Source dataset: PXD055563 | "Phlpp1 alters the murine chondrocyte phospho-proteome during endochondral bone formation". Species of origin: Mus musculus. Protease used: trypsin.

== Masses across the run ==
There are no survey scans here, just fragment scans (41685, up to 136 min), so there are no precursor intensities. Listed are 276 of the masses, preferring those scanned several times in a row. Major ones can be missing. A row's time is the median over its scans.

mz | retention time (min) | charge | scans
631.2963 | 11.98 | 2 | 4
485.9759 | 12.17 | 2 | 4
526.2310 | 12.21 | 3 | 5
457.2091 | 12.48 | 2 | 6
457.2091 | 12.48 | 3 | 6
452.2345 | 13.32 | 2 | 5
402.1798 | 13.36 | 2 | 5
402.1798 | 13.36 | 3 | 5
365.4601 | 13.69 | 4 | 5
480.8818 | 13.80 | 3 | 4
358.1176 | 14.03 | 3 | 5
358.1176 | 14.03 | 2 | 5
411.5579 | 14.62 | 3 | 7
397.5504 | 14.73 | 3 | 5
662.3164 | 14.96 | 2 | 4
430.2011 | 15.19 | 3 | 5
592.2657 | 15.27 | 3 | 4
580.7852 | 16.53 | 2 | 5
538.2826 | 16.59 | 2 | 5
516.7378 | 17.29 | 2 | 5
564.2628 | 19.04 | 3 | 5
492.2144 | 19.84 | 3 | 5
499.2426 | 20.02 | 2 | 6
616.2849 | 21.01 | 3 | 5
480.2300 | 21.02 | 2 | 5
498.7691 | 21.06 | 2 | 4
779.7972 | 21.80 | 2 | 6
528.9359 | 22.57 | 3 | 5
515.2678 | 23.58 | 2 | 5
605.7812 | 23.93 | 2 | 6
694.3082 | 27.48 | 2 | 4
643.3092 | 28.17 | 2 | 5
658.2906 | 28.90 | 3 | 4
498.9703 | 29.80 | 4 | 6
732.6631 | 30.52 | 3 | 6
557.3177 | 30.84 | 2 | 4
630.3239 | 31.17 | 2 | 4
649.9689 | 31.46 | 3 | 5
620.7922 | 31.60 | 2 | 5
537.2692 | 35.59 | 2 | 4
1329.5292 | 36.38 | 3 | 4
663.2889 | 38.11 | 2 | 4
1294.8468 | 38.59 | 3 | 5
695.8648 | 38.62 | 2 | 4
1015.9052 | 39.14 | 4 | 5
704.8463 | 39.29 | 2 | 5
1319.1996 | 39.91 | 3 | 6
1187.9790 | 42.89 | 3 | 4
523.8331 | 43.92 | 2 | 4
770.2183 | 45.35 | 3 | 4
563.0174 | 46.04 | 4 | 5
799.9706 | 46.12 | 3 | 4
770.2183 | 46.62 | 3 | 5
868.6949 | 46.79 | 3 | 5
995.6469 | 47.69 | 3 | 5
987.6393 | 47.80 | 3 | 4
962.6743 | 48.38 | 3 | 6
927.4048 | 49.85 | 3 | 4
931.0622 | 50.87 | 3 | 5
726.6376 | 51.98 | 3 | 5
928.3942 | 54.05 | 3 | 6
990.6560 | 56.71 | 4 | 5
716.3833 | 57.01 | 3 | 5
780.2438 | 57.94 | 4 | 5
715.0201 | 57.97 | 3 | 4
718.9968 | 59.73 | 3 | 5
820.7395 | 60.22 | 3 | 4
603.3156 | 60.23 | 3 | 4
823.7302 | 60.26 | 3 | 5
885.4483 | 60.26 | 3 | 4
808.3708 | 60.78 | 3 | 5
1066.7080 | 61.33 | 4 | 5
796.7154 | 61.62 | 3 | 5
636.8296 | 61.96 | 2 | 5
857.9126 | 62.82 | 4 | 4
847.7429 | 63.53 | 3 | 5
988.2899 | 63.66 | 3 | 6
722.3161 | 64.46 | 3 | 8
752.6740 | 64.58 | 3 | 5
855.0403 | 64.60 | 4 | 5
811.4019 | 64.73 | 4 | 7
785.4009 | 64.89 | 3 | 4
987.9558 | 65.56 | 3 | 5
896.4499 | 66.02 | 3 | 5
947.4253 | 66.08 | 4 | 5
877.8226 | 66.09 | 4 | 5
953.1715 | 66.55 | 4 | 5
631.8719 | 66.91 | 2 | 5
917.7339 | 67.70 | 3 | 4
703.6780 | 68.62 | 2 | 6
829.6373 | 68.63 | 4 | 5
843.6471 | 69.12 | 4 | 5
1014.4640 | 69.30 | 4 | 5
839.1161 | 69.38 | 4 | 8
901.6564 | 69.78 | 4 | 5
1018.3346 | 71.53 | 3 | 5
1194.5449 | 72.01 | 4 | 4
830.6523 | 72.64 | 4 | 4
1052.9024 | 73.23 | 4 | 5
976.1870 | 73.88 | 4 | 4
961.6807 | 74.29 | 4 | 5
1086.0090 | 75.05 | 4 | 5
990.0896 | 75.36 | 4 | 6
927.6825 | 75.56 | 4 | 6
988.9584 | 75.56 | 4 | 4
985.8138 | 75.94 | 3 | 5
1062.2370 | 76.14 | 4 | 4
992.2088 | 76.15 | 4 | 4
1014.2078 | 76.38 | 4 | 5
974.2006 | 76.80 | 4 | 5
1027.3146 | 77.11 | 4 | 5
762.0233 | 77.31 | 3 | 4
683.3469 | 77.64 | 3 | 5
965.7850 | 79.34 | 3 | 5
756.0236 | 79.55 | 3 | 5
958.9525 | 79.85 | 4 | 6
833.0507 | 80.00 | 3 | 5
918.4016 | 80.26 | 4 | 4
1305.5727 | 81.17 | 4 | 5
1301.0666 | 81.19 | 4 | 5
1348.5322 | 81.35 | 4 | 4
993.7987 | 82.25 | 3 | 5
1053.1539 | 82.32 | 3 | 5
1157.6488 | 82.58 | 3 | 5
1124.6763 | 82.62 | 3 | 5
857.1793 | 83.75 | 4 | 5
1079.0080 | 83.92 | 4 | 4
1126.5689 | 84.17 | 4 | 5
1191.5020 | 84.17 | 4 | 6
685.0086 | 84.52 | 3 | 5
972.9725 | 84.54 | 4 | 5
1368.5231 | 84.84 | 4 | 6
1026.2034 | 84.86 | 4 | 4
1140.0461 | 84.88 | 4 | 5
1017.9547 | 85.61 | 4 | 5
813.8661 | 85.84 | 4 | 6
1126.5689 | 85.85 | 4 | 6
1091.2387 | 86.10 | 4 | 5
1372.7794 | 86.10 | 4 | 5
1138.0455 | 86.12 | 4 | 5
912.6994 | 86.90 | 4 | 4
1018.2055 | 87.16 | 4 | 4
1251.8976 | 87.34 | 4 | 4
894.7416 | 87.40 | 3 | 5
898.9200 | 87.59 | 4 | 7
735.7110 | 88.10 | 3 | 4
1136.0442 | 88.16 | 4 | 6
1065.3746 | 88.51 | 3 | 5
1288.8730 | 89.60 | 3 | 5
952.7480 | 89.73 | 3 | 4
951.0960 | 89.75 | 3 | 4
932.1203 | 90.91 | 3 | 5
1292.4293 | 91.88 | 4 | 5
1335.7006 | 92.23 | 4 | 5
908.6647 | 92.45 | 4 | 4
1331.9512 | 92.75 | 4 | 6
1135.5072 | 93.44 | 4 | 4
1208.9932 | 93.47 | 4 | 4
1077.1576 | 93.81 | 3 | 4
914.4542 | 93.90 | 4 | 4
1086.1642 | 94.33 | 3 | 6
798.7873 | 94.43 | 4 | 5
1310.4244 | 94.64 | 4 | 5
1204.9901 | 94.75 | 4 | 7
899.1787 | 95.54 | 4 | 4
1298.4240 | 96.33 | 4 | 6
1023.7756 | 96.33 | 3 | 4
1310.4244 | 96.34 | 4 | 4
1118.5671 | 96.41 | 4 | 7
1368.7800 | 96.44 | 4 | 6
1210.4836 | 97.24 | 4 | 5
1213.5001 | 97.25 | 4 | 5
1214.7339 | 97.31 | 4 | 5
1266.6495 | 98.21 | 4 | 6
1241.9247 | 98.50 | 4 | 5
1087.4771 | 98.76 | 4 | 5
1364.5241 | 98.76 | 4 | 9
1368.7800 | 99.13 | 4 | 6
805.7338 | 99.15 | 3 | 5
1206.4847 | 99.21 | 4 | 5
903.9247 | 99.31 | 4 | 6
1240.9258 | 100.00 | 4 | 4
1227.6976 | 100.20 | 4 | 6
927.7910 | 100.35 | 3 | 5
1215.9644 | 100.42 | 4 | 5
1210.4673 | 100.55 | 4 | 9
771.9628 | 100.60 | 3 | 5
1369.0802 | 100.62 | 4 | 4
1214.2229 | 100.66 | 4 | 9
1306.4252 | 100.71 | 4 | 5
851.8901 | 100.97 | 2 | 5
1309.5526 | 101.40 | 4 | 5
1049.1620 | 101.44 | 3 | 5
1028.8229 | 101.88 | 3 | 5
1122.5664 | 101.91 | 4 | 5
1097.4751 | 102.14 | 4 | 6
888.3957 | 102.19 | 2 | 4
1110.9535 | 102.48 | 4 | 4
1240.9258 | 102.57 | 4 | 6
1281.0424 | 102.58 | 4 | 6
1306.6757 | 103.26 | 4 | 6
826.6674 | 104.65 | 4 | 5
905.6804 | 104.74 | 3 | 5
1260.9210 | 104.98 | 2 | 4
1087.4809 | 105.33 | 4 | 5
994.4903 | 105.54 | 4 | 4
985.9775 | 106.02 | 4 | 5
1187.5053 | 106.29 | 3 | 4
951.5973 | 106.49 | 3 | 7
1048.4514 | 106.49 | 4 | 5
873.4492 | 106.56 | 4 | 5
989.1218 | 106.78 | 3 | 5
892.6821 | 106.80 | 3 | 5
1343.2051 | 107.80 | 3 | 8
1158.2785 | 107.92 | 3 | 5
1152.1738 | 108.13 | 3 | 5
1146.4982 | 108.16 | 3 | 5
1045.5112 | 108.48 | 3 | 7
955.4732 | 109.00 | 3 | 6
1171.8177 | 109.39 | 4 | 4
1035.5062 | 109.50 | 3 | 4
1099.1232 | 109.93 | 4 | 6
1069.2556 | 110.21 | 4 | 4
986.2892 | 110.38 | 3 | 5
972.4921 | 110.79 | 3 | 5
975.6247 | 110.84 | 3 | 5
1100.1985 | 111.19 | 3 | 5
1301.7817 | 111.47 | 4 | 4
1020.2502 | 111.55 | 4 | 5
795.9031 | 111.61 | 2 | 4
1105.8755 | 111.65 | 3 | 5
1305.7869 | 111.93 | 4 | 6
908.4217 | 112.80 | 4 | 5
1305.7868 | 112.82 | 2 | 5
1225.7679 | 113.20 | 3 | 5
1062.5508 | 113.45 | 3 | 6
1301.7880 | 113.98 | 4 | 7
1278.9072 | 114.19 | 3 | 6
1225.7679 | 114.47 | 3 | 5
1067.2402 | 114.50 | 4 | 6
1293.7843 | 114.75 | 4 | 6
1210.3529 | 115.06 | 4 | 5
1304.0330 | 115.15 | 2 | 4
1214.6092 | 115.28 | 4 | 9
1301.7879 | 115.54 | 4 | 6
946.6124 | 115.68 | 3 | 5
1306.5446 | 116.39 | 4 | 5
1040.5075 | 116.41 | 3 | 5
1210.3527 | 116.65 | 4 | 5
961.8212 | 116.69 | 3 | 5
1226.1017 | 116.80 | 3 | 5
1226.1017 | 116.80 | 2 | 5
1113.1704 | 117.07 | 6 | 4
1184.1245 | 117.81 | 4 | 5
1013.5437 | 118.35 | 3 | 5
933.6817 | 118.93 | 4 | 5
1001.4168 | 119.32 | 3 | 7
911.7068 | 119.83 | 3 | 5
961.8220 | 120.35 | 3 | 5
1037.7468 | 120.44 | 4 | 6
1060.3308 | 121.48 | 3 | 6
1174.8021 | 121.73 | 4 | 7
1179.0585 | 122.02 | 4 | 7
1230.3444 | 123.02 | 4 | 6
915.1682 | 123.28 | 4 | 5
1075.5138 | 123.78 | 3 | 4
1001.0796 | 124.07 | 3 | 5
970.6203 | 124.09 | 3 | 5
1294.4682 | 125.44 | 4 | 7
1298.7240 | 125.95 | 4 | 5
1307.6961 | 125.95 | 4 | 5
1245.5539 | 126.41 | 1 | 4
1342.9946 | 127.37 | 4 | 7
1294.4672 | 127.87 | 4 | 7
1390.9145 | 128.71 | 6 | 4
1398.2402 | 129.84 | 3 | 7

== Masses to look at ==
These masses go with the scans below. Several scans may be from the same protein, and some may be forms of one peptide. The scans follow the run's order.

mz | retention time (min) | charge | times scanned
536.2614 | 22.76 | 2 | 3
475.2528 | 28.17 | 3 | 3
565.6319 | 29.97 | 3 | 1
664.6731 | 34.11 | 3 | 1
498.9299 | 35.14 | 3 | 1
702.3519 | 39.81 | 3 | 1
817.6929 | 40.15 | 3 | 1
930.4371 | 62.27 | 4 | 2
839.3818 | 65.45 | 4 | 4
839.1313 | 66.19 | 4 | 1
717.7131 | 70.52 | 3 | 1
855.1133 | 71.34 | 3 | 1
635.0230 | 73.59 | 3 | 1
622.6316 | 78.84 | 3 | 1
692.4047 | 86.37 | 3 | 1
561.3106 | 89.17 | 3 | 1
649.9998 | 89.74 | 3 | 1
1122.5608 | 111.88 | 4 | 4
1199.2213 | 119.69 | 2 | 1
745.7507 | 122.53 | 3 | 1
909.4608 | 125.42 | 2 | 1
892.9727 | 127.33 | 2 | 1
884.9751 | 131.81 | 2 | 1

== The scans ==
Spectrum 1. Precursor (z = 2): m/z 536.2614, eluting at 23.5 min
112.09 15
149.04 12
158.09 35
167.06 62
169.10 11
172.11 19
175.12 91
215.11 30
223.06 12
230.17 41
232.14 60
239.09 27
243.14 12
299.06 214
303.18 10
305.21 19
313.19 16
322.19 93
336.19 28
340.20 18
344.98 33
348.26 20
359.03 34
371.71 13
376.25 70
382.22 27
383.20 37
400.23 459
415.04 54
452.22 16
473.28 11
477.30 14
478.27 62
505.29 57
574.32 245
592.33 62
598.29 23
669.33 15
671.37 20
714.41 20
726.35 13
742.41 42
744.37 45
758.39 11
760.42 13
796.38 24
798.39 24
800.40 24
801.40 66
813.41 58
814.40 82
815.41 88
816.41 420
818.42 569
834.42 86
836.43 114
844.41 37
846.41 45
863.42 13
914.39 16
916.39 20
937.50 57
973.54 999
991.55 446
Matched peaks:
175.12	y1 +R
232.14	y2 +G
303.18	y3 +A
400.23	y4 +P
376.25	b1 +[TMTpro]-A
505.29	b2 +E
158.09	y1-17
215.11	y2-17
382.22	y4-18
383.20	y4-17
598.29	y6-98
574.32	b3-98
671.37	b4-98
742.41	b5-98
348.26	a1
477.30	a2
112.09	imm. R-17
305.21	tag ion
Interpretation: [TMTpro]-AES[Phospho]PAGR 0.99
Protein: Apoptotic chromatin condensation inducer in the nucleus (Acin1, Q9JIX8)

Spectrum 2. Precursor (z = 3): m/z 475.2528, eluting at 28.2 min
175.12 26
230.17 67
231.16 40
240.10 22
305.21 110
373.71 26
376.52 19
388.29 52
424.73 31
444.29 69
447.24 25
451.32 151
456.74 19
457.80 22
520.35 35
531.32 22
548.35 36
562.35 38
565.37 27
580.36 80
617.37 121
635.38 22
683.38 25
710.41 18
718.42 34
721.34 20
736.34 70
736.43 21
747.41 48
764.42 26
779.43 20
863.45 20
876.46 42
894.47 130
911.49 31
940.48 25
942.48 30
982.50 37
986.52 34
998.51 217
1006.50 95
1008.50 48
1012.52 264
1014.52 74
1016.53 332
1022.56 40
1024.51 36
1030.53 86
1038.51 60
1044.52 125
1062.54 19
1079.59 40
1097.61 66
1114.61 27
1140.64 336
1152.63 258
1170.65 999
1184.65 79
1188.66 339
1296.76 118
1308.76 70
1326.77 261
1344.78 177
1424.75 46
Matched peaks: none
Interpretation: unknown

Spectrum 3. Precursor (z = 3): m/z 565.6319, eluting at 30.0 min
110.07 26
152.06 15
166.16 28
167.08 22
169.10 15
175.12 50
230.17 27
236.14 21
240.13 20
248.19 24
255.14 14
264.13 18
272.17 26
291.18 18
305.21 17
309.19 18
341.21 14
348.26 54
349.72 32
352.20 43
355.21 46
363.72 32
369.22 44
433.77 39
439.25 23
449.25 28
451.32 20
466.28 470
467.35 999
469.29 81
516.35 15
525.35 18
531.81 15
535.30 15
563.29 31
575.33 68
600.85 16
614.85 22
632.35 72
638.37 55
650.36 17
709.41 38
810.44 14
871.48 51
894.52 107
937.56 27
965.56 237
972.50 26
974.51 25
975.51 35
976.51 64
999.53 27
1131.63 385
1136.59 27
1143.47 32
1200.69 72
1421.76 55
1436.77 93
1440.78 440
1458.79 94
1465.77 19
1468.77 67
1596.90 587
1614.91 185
Matched peaks:
175.12	y1 +R
272.17	y2 +P
369.22	y3 +P
466.28	y4 +P
363.72	b4(2+)
894.52	b6 +PA
965.56	b7 +A
531.81	b8(2+) +P
255.14	y2-17
352.20	y3-17
449.25	y4-17
535.30	y5-98
632.35	y6-98
871.48	y9-98
999.53	y11-98
1136.59	y12-98
291.18	b2-17(2+)
638.37	b3-17
709.41	b4-17
355.21	b4-17(2+)
439.25	b6-17(2+)
1131.63	b9-98
614.85	b10-98(2+)
937.56	a7
240.13	internal-APA
110.07	imm. H
305.21	tag ion
Interpretation: [TMTpro]-RHGAPAAPS[Phospho]PPPR 0.99
Protein: TBC1 domain family member 10B (Tbc1d10b, Q8BHL3)

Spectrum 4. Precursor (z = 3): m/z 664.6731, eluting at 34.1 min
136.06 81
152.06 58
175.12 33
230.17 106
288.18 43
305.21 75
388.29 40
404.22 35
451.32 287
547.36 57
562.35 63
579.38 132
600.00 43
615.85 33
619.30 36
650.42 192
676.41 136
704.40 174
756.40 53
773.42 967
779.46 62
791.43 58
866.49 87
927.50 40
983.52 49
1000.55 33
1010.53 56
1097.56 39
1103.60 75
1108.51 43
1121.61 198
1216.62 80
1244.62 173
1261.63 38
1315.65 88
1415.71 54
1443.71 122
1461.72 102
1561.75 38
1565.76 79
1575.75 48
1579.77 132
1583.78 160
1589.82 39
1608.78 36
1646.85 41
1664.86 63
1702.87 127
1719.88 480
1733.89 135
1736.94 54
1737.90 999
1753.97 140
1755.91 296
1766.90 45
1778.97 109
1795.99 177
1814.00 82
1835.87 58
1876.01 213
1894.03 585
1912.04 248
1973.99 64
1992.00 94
Matched peaks:
451.32	y1 +K[TMTpro]
579.38	y2 +Q
650.42	y3 +A
779.46	y4 +E
866.49	y5 +S
1121.61	y8 +PGT
288.18	b2(2+) +[TMTpro]-RN
704.40	b3 +E
562.35	y2-17
1103.60	y8-18
773.42	b4-98
927.50	b6-98
1108.51	b7-18
1244.62	b9-98
1315.65	b10-98
1443.71	b11-98
547.36	a2
676.41	a3
1992.00	prec
305.21	tag ion
Interpretation: [TMTpro]-RNES[Phospho]PGTSEAQK[TMTpro] 0.85; else [TMTpro]-RNESPGT[Phospho]SEAQK[TMTpro] 0.10
Protein: 5'-3' exoribonuclease 1 (Xrn1, P97789)

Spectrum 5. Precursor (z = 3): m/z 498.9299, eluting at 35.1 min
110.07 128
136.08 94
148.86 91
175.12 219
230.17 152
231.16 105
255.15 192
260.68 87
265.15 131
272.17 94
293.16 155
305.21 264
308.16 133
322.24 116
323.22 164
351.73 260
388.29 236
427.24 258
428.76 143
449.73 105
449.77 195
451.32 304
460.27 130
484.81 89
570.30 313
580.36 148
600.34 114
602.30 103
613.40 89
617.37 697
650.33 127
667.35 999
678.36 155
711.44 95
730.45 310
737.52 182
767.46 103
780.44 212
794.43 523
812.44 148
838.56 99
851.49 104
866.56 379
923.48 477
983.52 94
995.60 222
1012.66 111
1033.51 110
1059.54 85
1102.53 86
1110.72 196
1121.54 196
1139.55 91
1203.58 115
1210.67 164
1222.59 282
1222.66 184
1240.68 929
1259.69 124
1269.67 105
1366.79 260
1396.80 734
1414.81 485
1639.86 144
Matched peaks:
175.12	y1 +R
272.17	y2 +P
570.30	y5 +PNS
667.35	y6 +P
780.44	y7 +L
231.16	b1(2+) +[TMTpro]-R
255.15	y2-17
650.33	y6-17
617.37	b3-98
730.45	b4-98
305.21	tag ion
Interpretation: [TMTpro]-RSS[Phospho]LPPNSPR 0.60; else [TMTpro]-RS[Phospho]SLPPNSPR 0.40
Protein: DENN domain containing 4A (Dennd4a, E9Q8V6)

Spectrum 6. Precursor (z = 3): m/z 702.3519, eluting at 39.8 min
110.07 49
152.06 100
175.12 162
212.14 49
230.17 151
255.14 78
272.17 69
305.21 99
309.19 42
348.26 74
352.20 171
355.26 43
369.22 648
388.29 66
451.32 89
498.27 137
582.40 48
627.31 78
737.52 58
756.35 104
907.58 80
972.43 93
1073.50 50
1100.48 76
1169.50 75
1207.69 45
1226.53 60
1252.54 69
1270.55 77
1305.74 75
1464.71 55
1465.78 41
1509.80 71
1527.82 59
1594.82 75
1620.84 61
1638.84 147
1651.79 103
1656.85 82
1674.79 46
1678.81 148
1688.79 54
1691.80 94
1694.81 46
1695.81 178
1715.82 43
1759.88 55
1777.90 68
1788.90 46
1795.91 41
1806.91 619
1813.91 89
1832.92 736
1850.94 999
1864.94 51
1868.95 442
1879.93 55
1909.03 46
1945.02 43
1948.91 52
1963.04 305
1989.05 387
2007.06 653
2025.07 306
Matched peaks:
175.12	y1 +R
272.17	y2 +P
369.22	y3 +P
498.27	y4 +E
627.31	y5 +E
756.35	y6 +E
972.43	y8 +SE
1100.48	y9 +Q
737.52	b1 +[TMTpro]-K[TMTpro]
255.14	y2-17
352.20	y3-17
1169.50	y10-98
1270.55	y11-98
907.58	b3-98
1509.80	b8-98
1638.84	b9-98
305.21	tag ion
Interpretation: [TMTpro]-K[TMTpro]TS[Phospho]QSEEEEPPR 0.95
Protein: [F-actin]-monooxygenase MICAL3 (Mical3, Q8CJ19)

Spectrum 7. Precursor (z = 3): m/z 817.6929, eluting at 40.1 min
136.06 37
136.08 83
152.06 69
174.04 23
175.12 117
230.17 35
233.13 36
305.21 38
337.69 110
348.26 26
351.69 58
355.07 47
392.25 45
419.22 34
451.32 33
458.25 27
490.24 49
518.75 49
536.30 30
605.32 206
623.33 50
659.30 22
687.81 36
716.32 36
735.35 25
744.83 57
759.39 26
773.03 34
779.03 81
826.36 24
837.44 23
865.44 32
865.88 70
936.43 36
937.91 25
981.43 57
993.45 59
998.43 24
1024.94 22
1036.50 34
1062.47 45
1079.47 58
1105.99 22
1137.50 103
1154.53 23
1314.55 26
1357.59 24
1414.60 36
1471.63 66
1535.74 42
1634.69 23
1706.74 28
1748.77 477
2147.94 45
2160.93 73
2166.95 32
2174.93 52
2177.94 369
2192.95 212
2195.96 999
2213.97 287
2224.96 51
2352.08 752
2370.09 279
Matched peaks:
175.12	y1 +R
1154.53	y13
659.30	y14(2+) +Y
687.81	y15(2+) +G
716.32	y16(2+) +G
744.83	y17(2+) +G
826.36	y18(2+) +Y
1748.77	y19 +P
392.25	b1 +[TMTpro]-S
536.30	b3 +SG
458.25	y4-17
735.35	y7-17
936.43	y10-17
993.45	y11-17
1137.50	y13-17
1357.59	y15-17
1414.60	y16-17
1471.63	y17-17
1634.69	y18-17
865.88	y19-18(2+)
937.91	y21-98(2+)
981.43	y22-98(2+)
605.32	b4-98
865.44	b6-98
1036.50	b9-98
136.08	imm. Y
305.21	tag ion
Interpretation: [TMTpro]-SSGS[Phospho]PYGGGYGSGGGSGGYGSRR 0.99
Protein: Heterogeneous nuclear ribonucleoprotein A3 (Hnrnpa3, Q8BG05)

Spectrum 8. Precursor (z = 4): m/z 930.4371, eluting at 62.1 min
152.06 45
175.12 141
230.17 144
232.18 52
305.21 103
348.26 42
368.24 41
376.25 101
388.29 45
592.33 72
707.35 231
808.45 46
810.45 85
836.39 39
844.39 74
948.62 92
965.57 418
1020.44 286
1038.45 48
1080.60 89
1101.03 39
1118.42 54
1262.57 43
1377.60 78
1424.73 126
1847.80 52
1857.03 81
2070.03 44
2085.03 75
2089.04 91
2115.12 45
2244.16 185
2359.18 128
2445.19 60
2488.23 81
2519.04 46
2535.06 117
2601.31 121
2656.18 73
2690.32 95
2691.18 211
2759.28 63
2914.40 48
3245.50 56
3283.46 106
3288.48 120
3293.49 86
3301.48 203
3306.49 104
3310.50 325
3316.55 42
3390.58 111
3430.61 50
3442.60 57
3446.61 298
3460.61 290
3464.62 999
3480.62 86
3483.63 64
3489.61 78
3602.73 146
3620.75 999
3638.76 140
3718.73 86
Matched peaks:
175.12	y1 +R
368.24	y3(2+) +QK[TMTpro]
965.57	y5 +TE
1080.60	y6 +D
1424.73	y9 +SQE
1857.03	y10 +K[TMTpro]
2115.12	y12 +EE
2244.16	y13 +E
2359.18	y14 +D
2488.23	y15 +E
2601.31	y16 +L
376.25	b1 +[TMTpro]-A
592.33	b3 +SE
707.35	b4 +D
836.39	b5 +E
1118.42	b7 +S[Phospho]D
2914.40	y19-98
3245.50	y22-98
1020.44	b7-98
1262.57	b9-98
2656.18	b18-98
3446.61	b22-98
348.26	a1
3718.73	prec
305.21	tag ion
Interpretation: [TMTpro]-ASEDES[Phospho]DLEDEEEK[TMTpro]SQEDTEQK[TMTpro]R 0.99
Protein: DNA replication licensing factor MCM3 (Mcm3, P25206)

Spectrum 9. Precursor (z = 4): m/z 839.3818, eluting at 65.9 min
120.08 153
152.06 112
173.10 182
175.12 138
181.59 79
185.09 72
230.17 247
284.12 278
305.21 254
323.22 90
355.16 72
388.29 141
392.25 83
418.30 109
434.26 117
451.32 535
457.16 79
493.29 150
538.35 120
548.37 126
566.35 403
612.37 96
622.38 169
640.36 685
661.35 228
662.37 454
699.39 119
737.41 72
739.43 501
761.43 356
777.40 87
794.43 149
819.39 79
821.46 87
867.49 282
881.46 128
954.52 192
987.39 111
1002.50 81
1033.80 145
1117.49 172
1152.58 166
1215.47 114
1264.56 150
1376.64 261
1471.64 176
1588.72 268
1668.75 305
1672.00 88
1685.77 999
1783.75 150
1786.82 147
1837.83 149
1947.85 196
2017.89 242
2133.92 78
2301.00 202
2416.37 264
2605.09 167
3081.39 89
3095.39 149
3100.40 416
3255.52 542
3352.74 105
Matched peaks:
175.12	y1 +R
1783.75	y16
392.25	b1 +[TMTpro]-S
493.29	b2 +T
640.36	b3 +F
739.43	b4 +V
867.49	b5 +Q
954.52	b6 +S
699.39	y6-18
1376.64	y13-98
1588.72	y15-98
1685.77	y16-98
1786.82	y17-98
2017.89	y19-98
2301.00	y22-98
612.37	a3
284.12	internal-PAD
355.16	internal-PADA
120.08	imm. F
305.21	tag ion
Interpretation: [TMTpro]-STFVQSPADAC[Carbamidomethyl]TPPDTS[Phospho]SASEDEGSLRR via the M+2 peak 0.25; else [TMTpro]-STFVQSPADAC[Carbamidomethyl]TPPDTSSASEDEGS[Phospho]LRR via the M+2 peak 0.15; else [TMTpro]-STFVQSPADAC[Carbamidomethyl]TPPDTSS[Phospho]ASEDEGSLRR via the M+2 peak 0.15; else [TMTpro]-STFVQSPADAC[Carbamidomethyl]TPPDT[Phospho]SSASEDEGSLRR via the M+2 peak 0.15
Protein: Disco-interacting protein 2 homolog B (Dip2b, Q3UH60), if the peptide is right

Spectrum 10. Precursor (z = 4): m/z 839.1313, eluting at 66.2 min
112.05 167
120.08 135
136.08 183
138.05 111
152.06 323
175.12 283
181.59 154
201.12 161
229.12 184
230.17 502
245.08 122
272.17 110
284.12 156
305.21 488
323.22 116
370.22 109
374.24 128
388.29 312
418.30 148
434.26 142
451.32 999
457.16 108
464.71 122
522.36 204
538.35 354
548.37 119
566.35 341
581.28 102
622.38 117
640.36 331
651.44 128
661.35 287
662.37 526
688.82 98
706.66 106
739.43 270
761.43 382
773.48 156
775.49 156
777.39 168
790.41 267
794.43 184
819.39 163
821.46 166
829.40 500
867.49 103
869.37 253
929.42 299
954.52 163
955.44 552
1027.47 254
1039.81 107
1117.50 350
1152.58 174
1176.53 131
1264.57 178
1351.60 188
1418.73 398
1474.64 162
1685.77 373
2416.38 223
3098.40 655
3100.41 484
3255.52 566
Matched peaks:
175.12	y1 +R
640.36	b3 +[TMTpro]-STF
739.43	b4 +V
867.49	b5 +Q
954.52	b6 +S
688.82	y13-98(2+)
1685.77	y16-98
120.08	imm. F
305.21	tag ion
Interpretation: [TMTpro]-STFVQSPADAC[Carbamidomethyl]TPPDTS[Phospho]SASEDEGSLRR via the M+1 peak 0.30; else [TMTpro]-STFVQSPADAC[Carbamidomethyl]TPPDTSS[Phospho]ASEDEGSLRR via the M+1 peak 0.20; else [TMTpro]-STFVQSPADAC[Carbamidomethyl]TPPDT[Phospho]SSASEDEGSLRR via the M+1 peak 0.15; else [TMTpro]-STFVQSPADAC[Carbamidomethyl]TPPDTSSAS[Phospho]EDEGSLRR via the M+1 peak 0.15
Protein: Disco-interacting protein 2 homolog B (Dip2b, Q3UH60), if the peptide is right

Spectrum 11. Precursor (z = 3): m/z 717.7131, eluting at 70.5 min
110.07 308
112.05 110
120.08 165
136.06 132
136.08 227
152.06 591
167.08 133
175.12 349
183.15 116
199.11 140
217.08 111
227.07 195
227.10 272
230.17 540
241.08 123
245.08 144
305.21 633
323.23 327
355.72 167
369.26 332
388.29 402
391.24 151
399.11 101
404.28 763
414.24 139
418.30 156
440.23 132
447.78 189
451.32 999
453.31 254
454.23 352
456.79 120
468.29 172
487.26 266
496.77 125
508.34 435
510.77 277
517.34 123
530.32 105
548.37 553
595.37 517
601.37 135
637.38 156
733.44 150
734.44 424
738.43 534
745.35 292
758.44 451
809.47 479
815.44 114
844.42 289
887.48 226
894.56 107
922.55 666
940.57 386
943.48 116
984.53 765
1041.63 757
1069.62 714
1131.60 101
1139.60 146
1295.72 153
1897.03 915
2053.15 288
Matched peaks:
451.32	y1 +K[TMTpro]
508.34	y2 +G
595.37	y3 +S
758.44	y4 +Y
887.48	y5 +E
984.53	y6 +P
1131.60	y7 +F
454.23	b5(2+)
510.77	b6(2+) +L
601.37	b3-98
738.43	b4-98
809.47	b5-98
922.55	b6-98
1069.62	b7-98
1295.72	b9-98
110.07	imm. H
120.08	imm. F
136.08	imm. Y
305.21	tag ion
Interpretation: [TMTpro]-RAS[Phospho]HALFPEYSGK[TMTpro] 0.99
Protein: a variant or close relative of Apoptotic chromatin condensation inducer in the nucleus (Acin1, Q9JIX8)

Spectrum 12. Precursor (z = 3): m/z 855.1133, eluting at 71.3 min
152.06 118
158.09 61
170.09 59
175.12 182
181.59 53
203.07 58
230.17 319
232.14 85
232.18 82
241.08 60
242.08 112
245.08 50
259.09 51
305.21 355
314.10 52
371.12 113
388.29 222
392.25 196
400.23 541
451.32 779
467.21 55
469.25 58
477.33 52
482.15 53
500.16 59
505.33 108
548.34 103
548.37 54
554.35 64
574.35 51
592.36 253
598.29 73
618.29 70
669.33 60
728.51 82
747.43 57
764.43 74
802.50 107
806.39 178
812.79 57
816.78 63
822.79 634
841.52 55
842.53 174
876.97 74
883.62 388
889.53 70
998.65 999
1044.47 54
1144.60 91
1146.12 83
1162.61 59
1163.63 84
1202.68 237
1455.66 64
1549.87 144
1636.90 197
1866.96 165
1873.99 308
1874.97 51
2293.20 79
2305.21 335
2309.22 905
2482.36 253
Compared with scan 1, this peptide measures about 1491.81 Da heavier. Recurring here: that scan's y1, y2 and y4.
Matched peaks:
175.12	y1 +R
232.14	y2 +G
400.23	y4 +PA
392.25	b1 +[TMTpro]-S
505.33	b2 +L
592.36	b3 +S
802.50	b5 +PL
889.53	b6 +S
158.09	y1-17
469.25	y5-98
598.29	y6-98
669.33	y7-98
1202.68	y9-98
1873.99	y16-98
574.35	b3-18
1146.12	b18-98(2+)
477.33	a2
305.21	tag ion
Interpretation: [TMTpro]-SLSPLSGTTDTK[TMTpro]AES[Phospho]PAGR 0.99
Protein: Apoptotic chromatin condensation inducer in the nucleus (Acin1, Q9JIX8)

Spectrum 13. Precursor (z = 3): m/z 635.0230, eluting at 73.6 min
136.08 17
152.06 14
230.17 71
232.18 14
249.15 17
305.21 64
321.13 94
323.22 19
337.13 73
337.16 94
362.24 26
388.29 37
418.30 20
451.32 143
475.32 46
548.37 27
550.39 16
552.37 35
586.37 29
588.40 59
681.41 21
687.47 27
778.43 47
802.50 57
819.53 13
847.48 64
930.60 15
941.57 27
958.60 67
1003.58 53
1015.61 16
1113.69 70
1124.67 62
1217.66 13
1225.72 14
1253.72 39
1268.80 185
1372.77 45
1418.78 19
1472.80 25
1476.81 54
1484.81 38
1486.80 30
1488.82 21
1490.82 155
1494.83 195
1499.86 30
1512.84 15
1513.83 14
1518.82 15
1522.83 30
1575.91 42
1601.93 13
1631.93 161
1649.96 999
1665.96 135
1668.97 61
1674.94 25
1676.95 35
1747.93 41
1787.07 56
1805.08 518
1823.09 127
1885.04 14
Matched peaks:
451.32	y1 +K[TMTpro]
552.37	y2 +T
681.41	y3 +E
362.24	b1 +[TMTpro]-G
475.32	b2 +L
588.40	b3 +L
687.47	b4 +V
802.50	b5 +D
958.60	b6 +R
1003.58	y6-98
941.57	b6-17
1124.67	b8-98
1253.72	b9-98
930.60	a6
305.21	tag ion
Interpretation: [TMTpro]-GLLVDRPS[Phospho]ETK[TMTpro] 0.99
Protein: Apoptotic chromatin condensation inducer in the nucleus (Acin1, Q9JIX8)

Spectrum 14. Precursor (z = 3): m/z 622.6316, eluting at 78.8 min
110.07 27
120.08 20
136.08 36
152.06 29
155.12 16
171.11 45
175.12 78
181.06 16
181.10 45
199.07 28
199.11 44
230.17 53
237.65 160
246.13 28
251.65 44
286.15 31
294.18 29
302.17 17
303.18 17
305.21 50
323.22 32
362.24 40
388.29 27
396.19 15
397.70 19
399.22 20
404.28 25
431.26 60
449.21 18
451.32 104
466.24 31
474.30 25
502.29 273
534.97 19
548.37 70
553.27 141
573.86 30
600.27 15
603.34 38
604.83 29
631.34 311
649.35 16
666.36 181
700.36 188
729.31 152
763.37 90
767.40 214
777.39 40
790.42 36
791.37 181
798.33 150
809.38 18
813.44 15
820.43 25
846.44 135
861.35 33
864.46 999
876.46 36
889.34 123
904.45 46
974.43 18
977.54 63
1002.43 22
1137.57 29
Matched peaks:
175.12	y1 +R
303.18	y2 +Q
466.24	y3 +Y
553.27	y4 +S
666.36	y5 +L
767.40	y6 +T
864.46	y7 +P
977.54	y8 +L
1137.57	y9 +C[Carbamidomethyl]
362.24	b1 +[TMTpro]-G
600.27	b3 +S[Phospho]A
729.31	b4 +E
889.34	b5 +C[Carbamidomethyl]
1002.43	b6 +L
286.15	y2-17
449.21	y3-17
846.44	y7-18
431.26	b2-98
502.29	b3-98
631.34	b4-98
791.37	b5-98
904.45	b6-98
861.35	a5
974.43	a6
171.11	internal-PT-28
181.10	internal-PT-18
199.11	internal-PT
302.17	internal-TLS
399.22	internal-PTLS
136.08	imm. Y
305.21	tag ion
Interpretation: [TMTpro]-GS[Phospho]AEC[Carbamidomethyl]LPTLSYQR 0.99
Protein: DENN domain containing 4A (Dennd4a, E9Q8V6)

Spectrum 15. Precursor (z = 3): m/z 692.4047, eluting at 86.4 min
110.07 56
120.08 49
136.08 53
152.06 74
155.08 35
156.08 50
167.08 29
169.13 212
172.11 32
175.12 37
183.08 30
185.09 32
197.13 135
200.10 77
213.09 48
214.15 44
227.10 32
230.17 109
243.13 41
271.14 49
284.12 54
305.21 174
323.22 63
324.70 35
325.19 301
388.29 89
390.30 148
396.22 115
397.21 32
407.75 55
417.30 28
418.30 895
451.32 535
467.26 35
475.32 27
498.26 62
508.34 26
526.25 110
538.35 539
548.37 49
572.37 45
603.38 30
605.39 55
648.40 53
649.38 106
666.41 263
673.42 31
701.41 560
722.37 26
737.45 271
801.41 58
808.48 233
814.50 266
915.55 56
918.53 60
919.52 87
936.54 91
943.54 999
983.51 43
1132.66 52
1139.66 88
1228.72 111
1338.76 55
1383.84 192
Matched peaks:
451.32	y1 +K[TMTpro]
538.35	y2 +S
666.41	y3 +Q
737.45	y4 +A
808.48	y5 +A
936.54	y6 +Q
1132.66	y8 +PV
418.30	b1 +[TMTpro]-L
572.37	b3 +PG
701.41	b4 +E
814.50	b5 +L
943.54	b6 +E
1139.66	b8 +PV
1338.76	b10 +QA
648.40	y3-18
649.38	y3-17
324.70	y3-18(2+)
918.53	y6-18
919.52	y6-17
390.30	a1
673.42	a4
915.55	a6
155.08	internal-PG
169.13	internal-PV-28
172.11	internal-QA-28
197.13	internal-PV
200.10	internal-QA
227.10	internal-EP
243.13	internal-EL
271.14	internal-QAA
284.12	internal-PGE
325.19	internal-PVQ
396.22	internal-PVQA
397.21	internal-PGEL
467.26	internal-PVQAA
526.25	internal-PGELE
305.21	tag ion
Interpretation: [TMTpro]-LPGELEPVQAAQSK[TMTpro] 0.99
Protein: Eukaryotic translation initiation factor 3 subunit G (Eif3g, Q9Z1D1)

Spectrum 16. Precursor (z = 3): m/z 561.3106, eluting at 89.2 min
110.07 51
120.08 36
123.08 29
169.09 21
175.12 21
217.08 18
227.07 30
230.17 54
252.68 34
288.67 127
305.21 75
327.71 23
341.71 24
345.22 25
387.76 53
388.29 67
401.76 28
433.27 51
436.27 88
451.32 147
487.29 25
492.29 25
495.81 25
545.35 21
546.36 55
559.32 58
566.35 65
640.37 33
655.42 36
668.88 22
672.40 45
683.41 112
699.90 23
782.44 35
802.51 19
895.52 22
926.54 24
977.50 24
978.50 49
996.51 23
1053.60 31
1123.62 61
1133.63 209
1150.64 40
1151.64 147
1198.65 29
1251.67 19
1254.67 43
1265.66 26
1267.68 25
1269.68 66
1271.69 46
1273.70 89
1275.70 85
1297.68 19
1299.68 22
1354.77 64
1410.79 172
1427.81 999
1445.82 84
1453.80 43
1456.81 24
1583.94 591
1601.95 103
Matched peaks:
451.32	y1 +K[TMTpro]
566.35	y2 +D
288.67	b2(2+) +[TMTpro]-RD
345.22	b3(2+) +I
802.51	b4 +L
401.76	b4(2+)
782.44	y4-98
895.52	y5-98
1123.62	y7-98
559.32	b2-17
672.40	b3-17
436.27	b5-98(2+)
1133.63	b7-98
120.08	imm. F
305.21	tag ion
Interpretation: [TMTpro]-RDILS[Phospho]FDK[TMTpro] 0.99
Protein: Scaffold attachment factor B2 (Safb2, Q80YR5)

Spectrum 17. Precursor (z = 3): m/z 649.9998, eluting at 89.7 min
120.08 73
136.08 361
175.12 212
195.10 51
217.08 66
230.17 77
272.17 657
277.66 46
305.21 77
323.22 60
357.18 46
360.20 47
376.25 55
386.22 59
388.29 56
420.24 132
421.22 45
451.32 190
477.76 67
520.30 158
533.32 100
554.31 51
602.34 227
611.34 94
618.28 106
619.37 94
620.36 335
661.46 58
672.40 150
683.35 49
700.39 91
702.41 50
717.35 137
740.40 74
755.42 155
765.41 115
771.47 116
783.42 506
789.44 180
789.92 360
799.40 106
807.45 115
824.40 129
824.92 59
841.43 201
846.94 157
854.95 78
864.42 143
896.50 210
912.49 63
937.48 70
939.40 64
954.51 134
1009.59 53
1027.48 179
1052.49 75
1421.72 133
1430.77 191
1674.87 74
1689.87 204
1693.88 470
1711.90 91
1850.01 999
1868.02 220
Matched peaks:
175.12	y1 +R
272.17	y2 +P
939.40	y8
1052.49	y9 +L
420.24	b1 +[TMTpro]-D
533.32	b2 +I
620.36	b3 +S
783.42	b4 +Y
896.50	b5 +I
1009.59	b6 +L
755.42	b11(2+)
554.31	y5-98
277.66	y5-98(2+)
683.35	y6-98
841.43	y8-98
421.22	y8-98(2+)
954.51	y9-98
477.76	y9-98(2+)
1430.77	y13-98
602.34	b3-18
765.41	b4-18
789.92	b12-98(2+)
136.08	imm. Y
305.21	tag ion
Interpretation: [TMTpro]-DISYILGTEGRS[Phospho]PR 0.99
Protein: Nuclear pore complex protein Nup107 (Nup107, Q8BH74)

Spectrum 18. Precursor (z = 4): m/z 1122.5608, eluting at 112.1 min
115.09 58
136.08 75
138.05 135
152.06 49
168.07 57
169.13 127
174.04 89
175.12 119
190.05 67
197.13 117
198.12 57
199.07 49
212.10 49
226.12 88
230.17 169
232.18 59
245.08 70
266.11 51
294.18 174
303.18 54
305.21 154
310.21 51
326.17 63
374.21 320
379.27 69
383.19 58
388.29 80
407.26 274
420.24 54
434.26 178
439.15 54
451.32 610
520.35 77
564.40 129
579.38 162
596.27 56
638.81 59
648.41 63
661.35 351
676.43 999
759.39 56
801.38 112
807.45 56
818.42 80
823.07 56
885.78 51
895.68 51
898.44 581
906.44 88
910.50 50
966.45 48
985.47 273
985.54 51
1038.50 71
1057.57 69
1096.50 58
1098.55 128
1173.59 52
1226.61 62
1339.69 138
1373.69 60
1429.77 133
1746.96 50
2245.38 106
Matched peaks:
175.12	y1 +R
303.18	y3 +GA
374.21	y4 +A
801.38	y8
898.44	y9 +P
985.47	y10 +S
1098.55	y11 +L
1226.61	y12 +Q
1339.69	y13 +I
434.26	b1 +[TMTpro]-E
596.27	b8(2+)
966.45	b14(2+)
1096.50	b16(2+) +ME
661.35	b4-98
226.12	internal-GPA
294.18	internal-PPV
310.21	internal-PVL
326.17	internal-EPV
383.19	internal-PVEG
407.26	internal-PPVL
520.35	internal-PPVLI
648.41	internal-PPVLIQ
305.21	tag ion
Interpretation: [TMTpro]-EASS[Phospho]PPTHIQLQEEMEPVEGPAPPVLIQLSPPNTDAGAR 0.55; else [TMTpro]-EAS[Phospho]SPPTHIQLQEEMEPVEGPAPPVLIQLSPPNTDAGAR 0.30
Protein: Apoptotic chromatin condensation inducer in the nucleus (Acin1, Q9JIX8)

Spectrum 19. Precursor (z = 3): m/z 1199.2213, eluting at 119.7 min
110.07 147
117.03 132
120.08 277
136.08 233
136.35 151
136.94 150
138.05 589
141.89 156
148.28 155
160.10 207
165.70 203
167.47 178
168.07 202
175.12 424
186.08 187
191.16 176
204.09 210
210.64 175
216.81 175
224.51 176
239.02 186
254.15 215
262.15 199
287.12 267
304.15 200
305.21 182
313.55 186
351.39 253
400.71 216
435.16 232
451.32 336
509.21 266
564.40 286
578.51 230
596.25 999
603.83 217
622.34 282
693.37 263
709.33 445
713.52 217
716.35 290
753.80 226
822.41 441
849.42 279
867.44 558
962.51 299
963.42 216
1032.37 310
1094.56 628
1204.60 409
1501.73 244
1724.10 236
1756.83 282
Matched peaks:
175.12	y1 +R
262.15	y2 +S
509.21	y4 +SC[Carbamidomethyl]
596.25	y5 +S
709.33	y6 +I
822.41	y7 +L
622.34	b3 +[TMTpro]-SET
693.37	b4 +A
867.44	b6 +SS
1094.56	b8 +LN
1204.60	y11-64
1756.83	y15-64
849.42	b6-18
962.51	b7-18
120.08	imm. F
136.08	imm. Y
305.21	tag ion
Interpretation: [TMTpro]-SETASSLNTS[Phospho]NANIFQNYAM[Oxidation]EVLISSC[Carbamidomethyl]SR via the M+1 peak 0.60; else [TMTpro]-SETASSLNT[Phospho]SNANIFQNYAM[Oxidation]EVLISSC[Carbamidomethyl]SR via the M+1 peak 0.20; else [TMTpro]-SETASSLNTSNANIFQNY[Phospho]AM[Oxidation]EVLISSC[Carbamidomethyl]SR via the M+1 peak 0.10
Protein: DENN domain containing 4A (Dennd4a, E9Q8V6)

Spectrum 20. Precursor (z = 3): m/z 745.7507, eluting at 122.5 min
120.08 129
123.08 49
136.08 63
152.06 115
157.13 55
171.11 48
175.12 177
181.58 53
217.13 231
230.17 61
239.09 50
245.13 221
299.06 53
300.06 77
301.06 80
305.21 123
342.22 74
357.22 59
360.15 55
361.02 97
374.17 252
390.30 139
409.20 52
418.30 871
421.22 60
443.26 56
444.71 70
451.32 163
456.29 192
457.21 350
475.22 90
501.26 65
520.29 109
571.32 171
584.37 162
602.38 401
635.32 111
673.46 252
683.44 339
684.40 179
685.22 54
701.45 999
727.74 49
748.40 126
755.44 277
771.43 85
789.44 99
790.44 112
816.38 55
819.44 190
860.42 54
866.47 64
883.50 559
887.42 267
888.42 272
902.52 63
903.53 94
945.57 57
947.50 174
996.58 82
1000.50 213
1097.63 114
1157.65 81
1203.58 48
Matched peaks:
175.12	y1 +R
421.22	y3 +VM[Oxidation]
520.29	y4 +V
635.32	y5 +D
748.40	y6 +L
819.44	y7 +A
947.50	y8 +Q
418.30	b1 +[TMTpro]-L
602.38	b3 +PS
701.45	b4 +V
945.57	b6 +PF
357.22	y3-64
456.29	y4-64
571.32	y5-64
684.40	y6-64
755.44	y7-64
883.50	y8-64
996.58	y9-64
1097.63	y10-64
584.37	b3-18
683.44	b4-18
1157.65	b8-18
390.30	a1
673.46	a4
217.13	internal-PF-28
245.13	internal-PF
374.17	internal-PFE
475.22	internal-PFET
120.08	imm. F
305.21	tag ion
Interpretation: [TMTpro]-LPSVPFETIQALDVVM[Oxidation]R 0.99
Protein: Protein argonaute-2 (Ago2, Q8CJG0)

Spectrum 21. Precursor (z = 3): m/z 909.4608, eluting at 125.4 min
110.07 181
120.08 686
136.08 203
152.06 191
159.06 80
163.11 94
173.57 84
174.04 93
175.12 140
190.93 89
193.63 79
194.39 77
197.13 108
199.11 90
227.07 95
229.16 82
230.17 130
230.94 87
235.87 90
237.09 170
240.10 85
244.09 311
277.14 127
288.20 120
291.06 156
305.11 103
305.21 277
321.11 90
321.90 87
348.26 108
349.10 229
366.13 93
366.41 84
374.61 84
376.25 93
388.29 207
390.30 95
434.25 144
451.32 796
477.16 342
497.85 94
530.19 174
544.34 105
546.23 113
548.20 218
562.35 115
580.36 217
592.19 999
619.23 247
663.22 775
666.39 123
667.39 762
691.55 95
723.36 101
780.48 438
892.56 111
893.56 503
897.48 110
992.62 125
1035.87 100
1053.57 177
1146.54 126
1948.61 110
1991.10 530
Matched peaks: none
Interpretation: no confident match

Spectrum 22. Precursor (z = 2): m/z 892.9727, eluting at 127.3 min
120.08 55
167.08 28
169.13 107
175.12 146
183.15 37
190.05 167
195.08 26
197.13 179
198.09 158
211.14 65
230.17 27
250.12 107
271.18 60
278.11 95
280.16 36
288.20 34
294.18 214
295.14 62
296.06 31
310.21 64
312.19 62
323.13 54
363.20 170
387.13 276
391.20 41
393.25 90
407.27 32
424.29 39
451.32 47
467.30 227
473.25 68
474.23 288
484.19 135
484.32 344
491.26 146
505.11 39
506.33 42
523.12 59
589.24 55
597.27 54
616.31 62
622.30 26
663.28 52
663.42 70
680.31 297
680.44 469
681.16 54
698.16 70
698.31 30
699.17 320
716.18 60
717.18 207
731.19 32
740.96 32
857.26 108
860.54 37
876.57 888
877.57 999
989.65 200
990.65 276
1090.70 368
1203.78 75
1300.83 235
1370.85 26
Matched peaks:
175.12	y1 +R
288.20	y2 +L
484.32	y4 +PV
680.44	y6 +PV
876.57	y8 +PV
989.65	y9 +I
1090.70	y10 +T
1203.78	y11 +L
1300.83	y12 +P
190.05	b1 +[Acetyl]-M[Oxidation]
271.18	y2-17
467.30	y4-17
663.42	y6-17
387.13	b3-98
484.19	b4-98
597.27	b5-98
698.31	b6-98
169.13	internal-PV-28
183.15	internal-PL-28
197.13	internal-PV
211.14	internal-PL
294.18	internal-PVP
296.06	internal-QS[Phospho]
310.21	internal-IPV
312.19	internal-PLT
393.25	internal-PVPV
407.27	internal-IPVP
506.33	internal-PVPVL
Interpretation: [Acetyl]-M[Oxidation]QS[Phospho]PLTIPVPVPVLR 0.99
Protein: Gem-associated protein 7 (Gemin7, Q9CWY4)

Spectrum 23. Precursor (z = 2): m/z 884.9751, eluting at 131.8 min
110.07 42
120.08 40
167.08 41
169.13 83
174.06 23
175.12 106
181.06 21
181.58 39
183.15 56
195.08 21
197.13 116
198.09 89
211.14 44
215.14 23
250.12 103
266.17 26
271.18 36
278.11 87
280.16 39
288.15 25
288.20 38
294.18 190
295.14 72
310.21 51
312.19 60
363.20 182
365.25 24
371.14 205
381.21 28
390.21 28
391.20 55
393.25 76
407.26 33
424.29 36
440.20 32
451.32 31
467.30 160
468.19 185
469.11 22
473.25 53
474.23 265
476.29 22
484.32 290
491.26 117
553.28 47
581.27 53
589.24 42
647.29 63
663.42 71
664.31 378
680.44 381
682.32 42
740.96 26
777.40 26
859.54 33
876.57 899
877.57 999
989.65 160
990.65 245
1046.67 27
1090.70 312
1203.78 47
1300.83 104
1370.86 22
Relative to scan 22, the neutral mass is about 16.00 Da lighter. Shared peaks include that scan's y2, y4, y6, y8, y9, y10, y11 and y12. Shifted by that mass: that scan's b1 to 174.06.
Matched peaks:
175.12	y1 +R
288.20	y2 +L
484.32	y4 +PV
680.44	y6 +PV
876.57	y8 +PV
989.65	y9 +I
1090.70	y10 +T
1203.78	y11 +L
1300.83	y12 +P
174.06	b1 +[Acetyl]-M
469.11	b3 +QS[Phospho]
271.18	y2-17
467.30	y4-17
663.42	y6-17
859.54	y8-17
371.14	b3-98
468.19	b4-98
581.27	b5-98
682.32	b6-98
169.13	internal-PV-28
183.15	internal-PL-28
197.13	internal-PV
211.14	internal-PL
215.14	internal-LT
294.18	internal-PVP
310.21	internal-IPV
312.19	internal-PLT
393.25	internal-PVPV
407.26	internal-IPVP
877.57	y8 13C
Interpretation: [Acetyl]-MQS[Phospho]PLTIPVPVPVLR 0.99
Protein: Gem-associated protein 7 (Gemin7, Q9CWY4)

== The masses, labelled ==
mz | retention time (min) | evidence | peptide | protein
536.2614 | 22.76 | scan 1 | [TMTpro]-AES[Phospho]PAGR | Acin1
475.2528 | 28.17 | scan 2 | unassigned | -
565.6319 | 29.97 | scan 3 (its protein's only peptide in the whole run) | [TMTpro]-RHGAPAAPS[Phospho]PPPR | Tbc1d10b (rests on one peptide)
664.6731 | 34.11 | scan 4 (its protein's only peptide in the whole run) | [TMTpro]-RNES[Phospho]PGTSEAQK[TMTpro] (site uncertain) | Xrn1 (rests on one peptide)
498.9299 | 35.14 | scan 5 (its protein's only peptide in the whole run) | [TMTpro]-RSS[Phospho]LPPNSPR (site uncertain) | Dennd4a (rests on one peptide)
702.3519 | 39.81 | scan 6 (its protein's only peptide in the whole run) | [TMTpro]-K[TMTpro]TS[Phospho]QSEEEEPPR | Mical3 (rests on one peptide)
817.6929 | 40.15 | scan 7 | [TMTpro]-SSGS[Phospho]PYGGGYGSGGGSGGYGSRR | Hnrnpa3
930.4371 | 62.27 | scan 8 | [TMTpro]-ASEDES[Phospho]DLEDEEEK[TMTpro]SQEDTEQK[TMTpro]R | Mcm3
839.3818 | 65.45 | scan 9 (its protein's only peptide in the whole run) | [TMTpro]-STFVQSPADAC[Carbamidomethyl]TPPDTS[Phospho]SASEDEGSLRR via the M+2 peak (only a guess) | Dip2b, if the peptide is right (rests on one peptide)
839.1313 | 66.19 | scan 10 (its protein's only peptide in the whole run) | [TMTpro]-STFVQSPADAC[Carbamidomethyl]TPPDTS[Phospho]SASEDEGSLRR via the M+1 peak (only a guess) | Dip2b, if the peptide is right (rests on one peptide)
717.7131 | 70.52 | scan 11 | [TMTpro]-RAS[Phospho]HALFPEYSGK[TMTpro] | a variant or close relative of Acin1
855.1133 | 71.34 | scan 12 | [TMTpro]-SLSPLSGTTDTK[TMTpro]AES[Phospho]PAGR | Acin1
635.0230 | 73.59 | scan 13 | [TMTpro]-GLLVDRPS[Phospho]ETK[TMTpro] | Acin1
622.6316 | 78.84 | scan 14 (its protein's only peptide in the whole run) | [TMTpro]-GS[Phospho]AEC[Carbamidomethyl]LPTLSYQR | Dennd4a (rests on one peptide)
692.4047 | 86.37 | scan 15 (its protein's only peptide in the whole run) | [TMTpro]-LPGELEPVQAAQSK[TMTpro] | Eif3g (rests on one peptide)
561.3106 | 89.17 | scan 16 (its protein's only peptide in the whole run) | [TMTpro]-RDILS[Phospho]FDK[TMTpro] | Safb2 (rests on one peptide)
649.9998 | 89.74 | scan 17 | [TMTpro]-DISYILGTEGRS[Phospho]PR | Nup107
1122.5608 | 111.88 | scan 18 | [TMTpro]-EASS[Phospho]PPTHIQLQEEMEPVEGPAPPVLIQLSPPNTDAGAR (site uncertain) | Acin1
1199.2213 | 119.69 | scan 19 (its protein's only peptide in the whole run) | [TMTpro]-SETASSLNTS[Phospho]NANIFQNYAM[Oxidation]EVLISSC[Carbamidomethyl]SR via the M+1 peak (site uncertain) | Dennd4a (rests on one peptide)
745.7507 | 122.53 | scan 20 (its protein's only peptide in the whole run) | [TMTpro]-LPSVPFETIQALDVVM[Oxidation]R | Ago2 (rests on one peptide)
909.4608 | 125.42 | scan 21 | unassigned | -
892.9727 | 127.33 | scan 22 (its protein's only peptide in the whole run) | [Acetyl]-M[Oxidation]QS[Phospho]PLTIPVPVPVLR | Gemin7 (rests on one peptide)
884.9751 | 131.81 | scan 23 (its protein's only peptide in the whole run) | [Acetyl]-MQS[Phospho]PLTIPVPVPVLR | Gemin7 (rests on one peptide)

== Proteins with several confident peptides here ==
- Scans 1, 11, 12, 13 and 18: 5 peptides of Apoptotic chromatin condensation inducer in the nucleus (Acin1, Q9JIX8) or of its close relatives.
- Scans 5, 14 and 19: 3 peptides of DENN domain containing 4A (Dennd4a, E9Q8V6). These scans cover residues 949-961, 1250-1259 and 1425-1453 of its 1869 residues.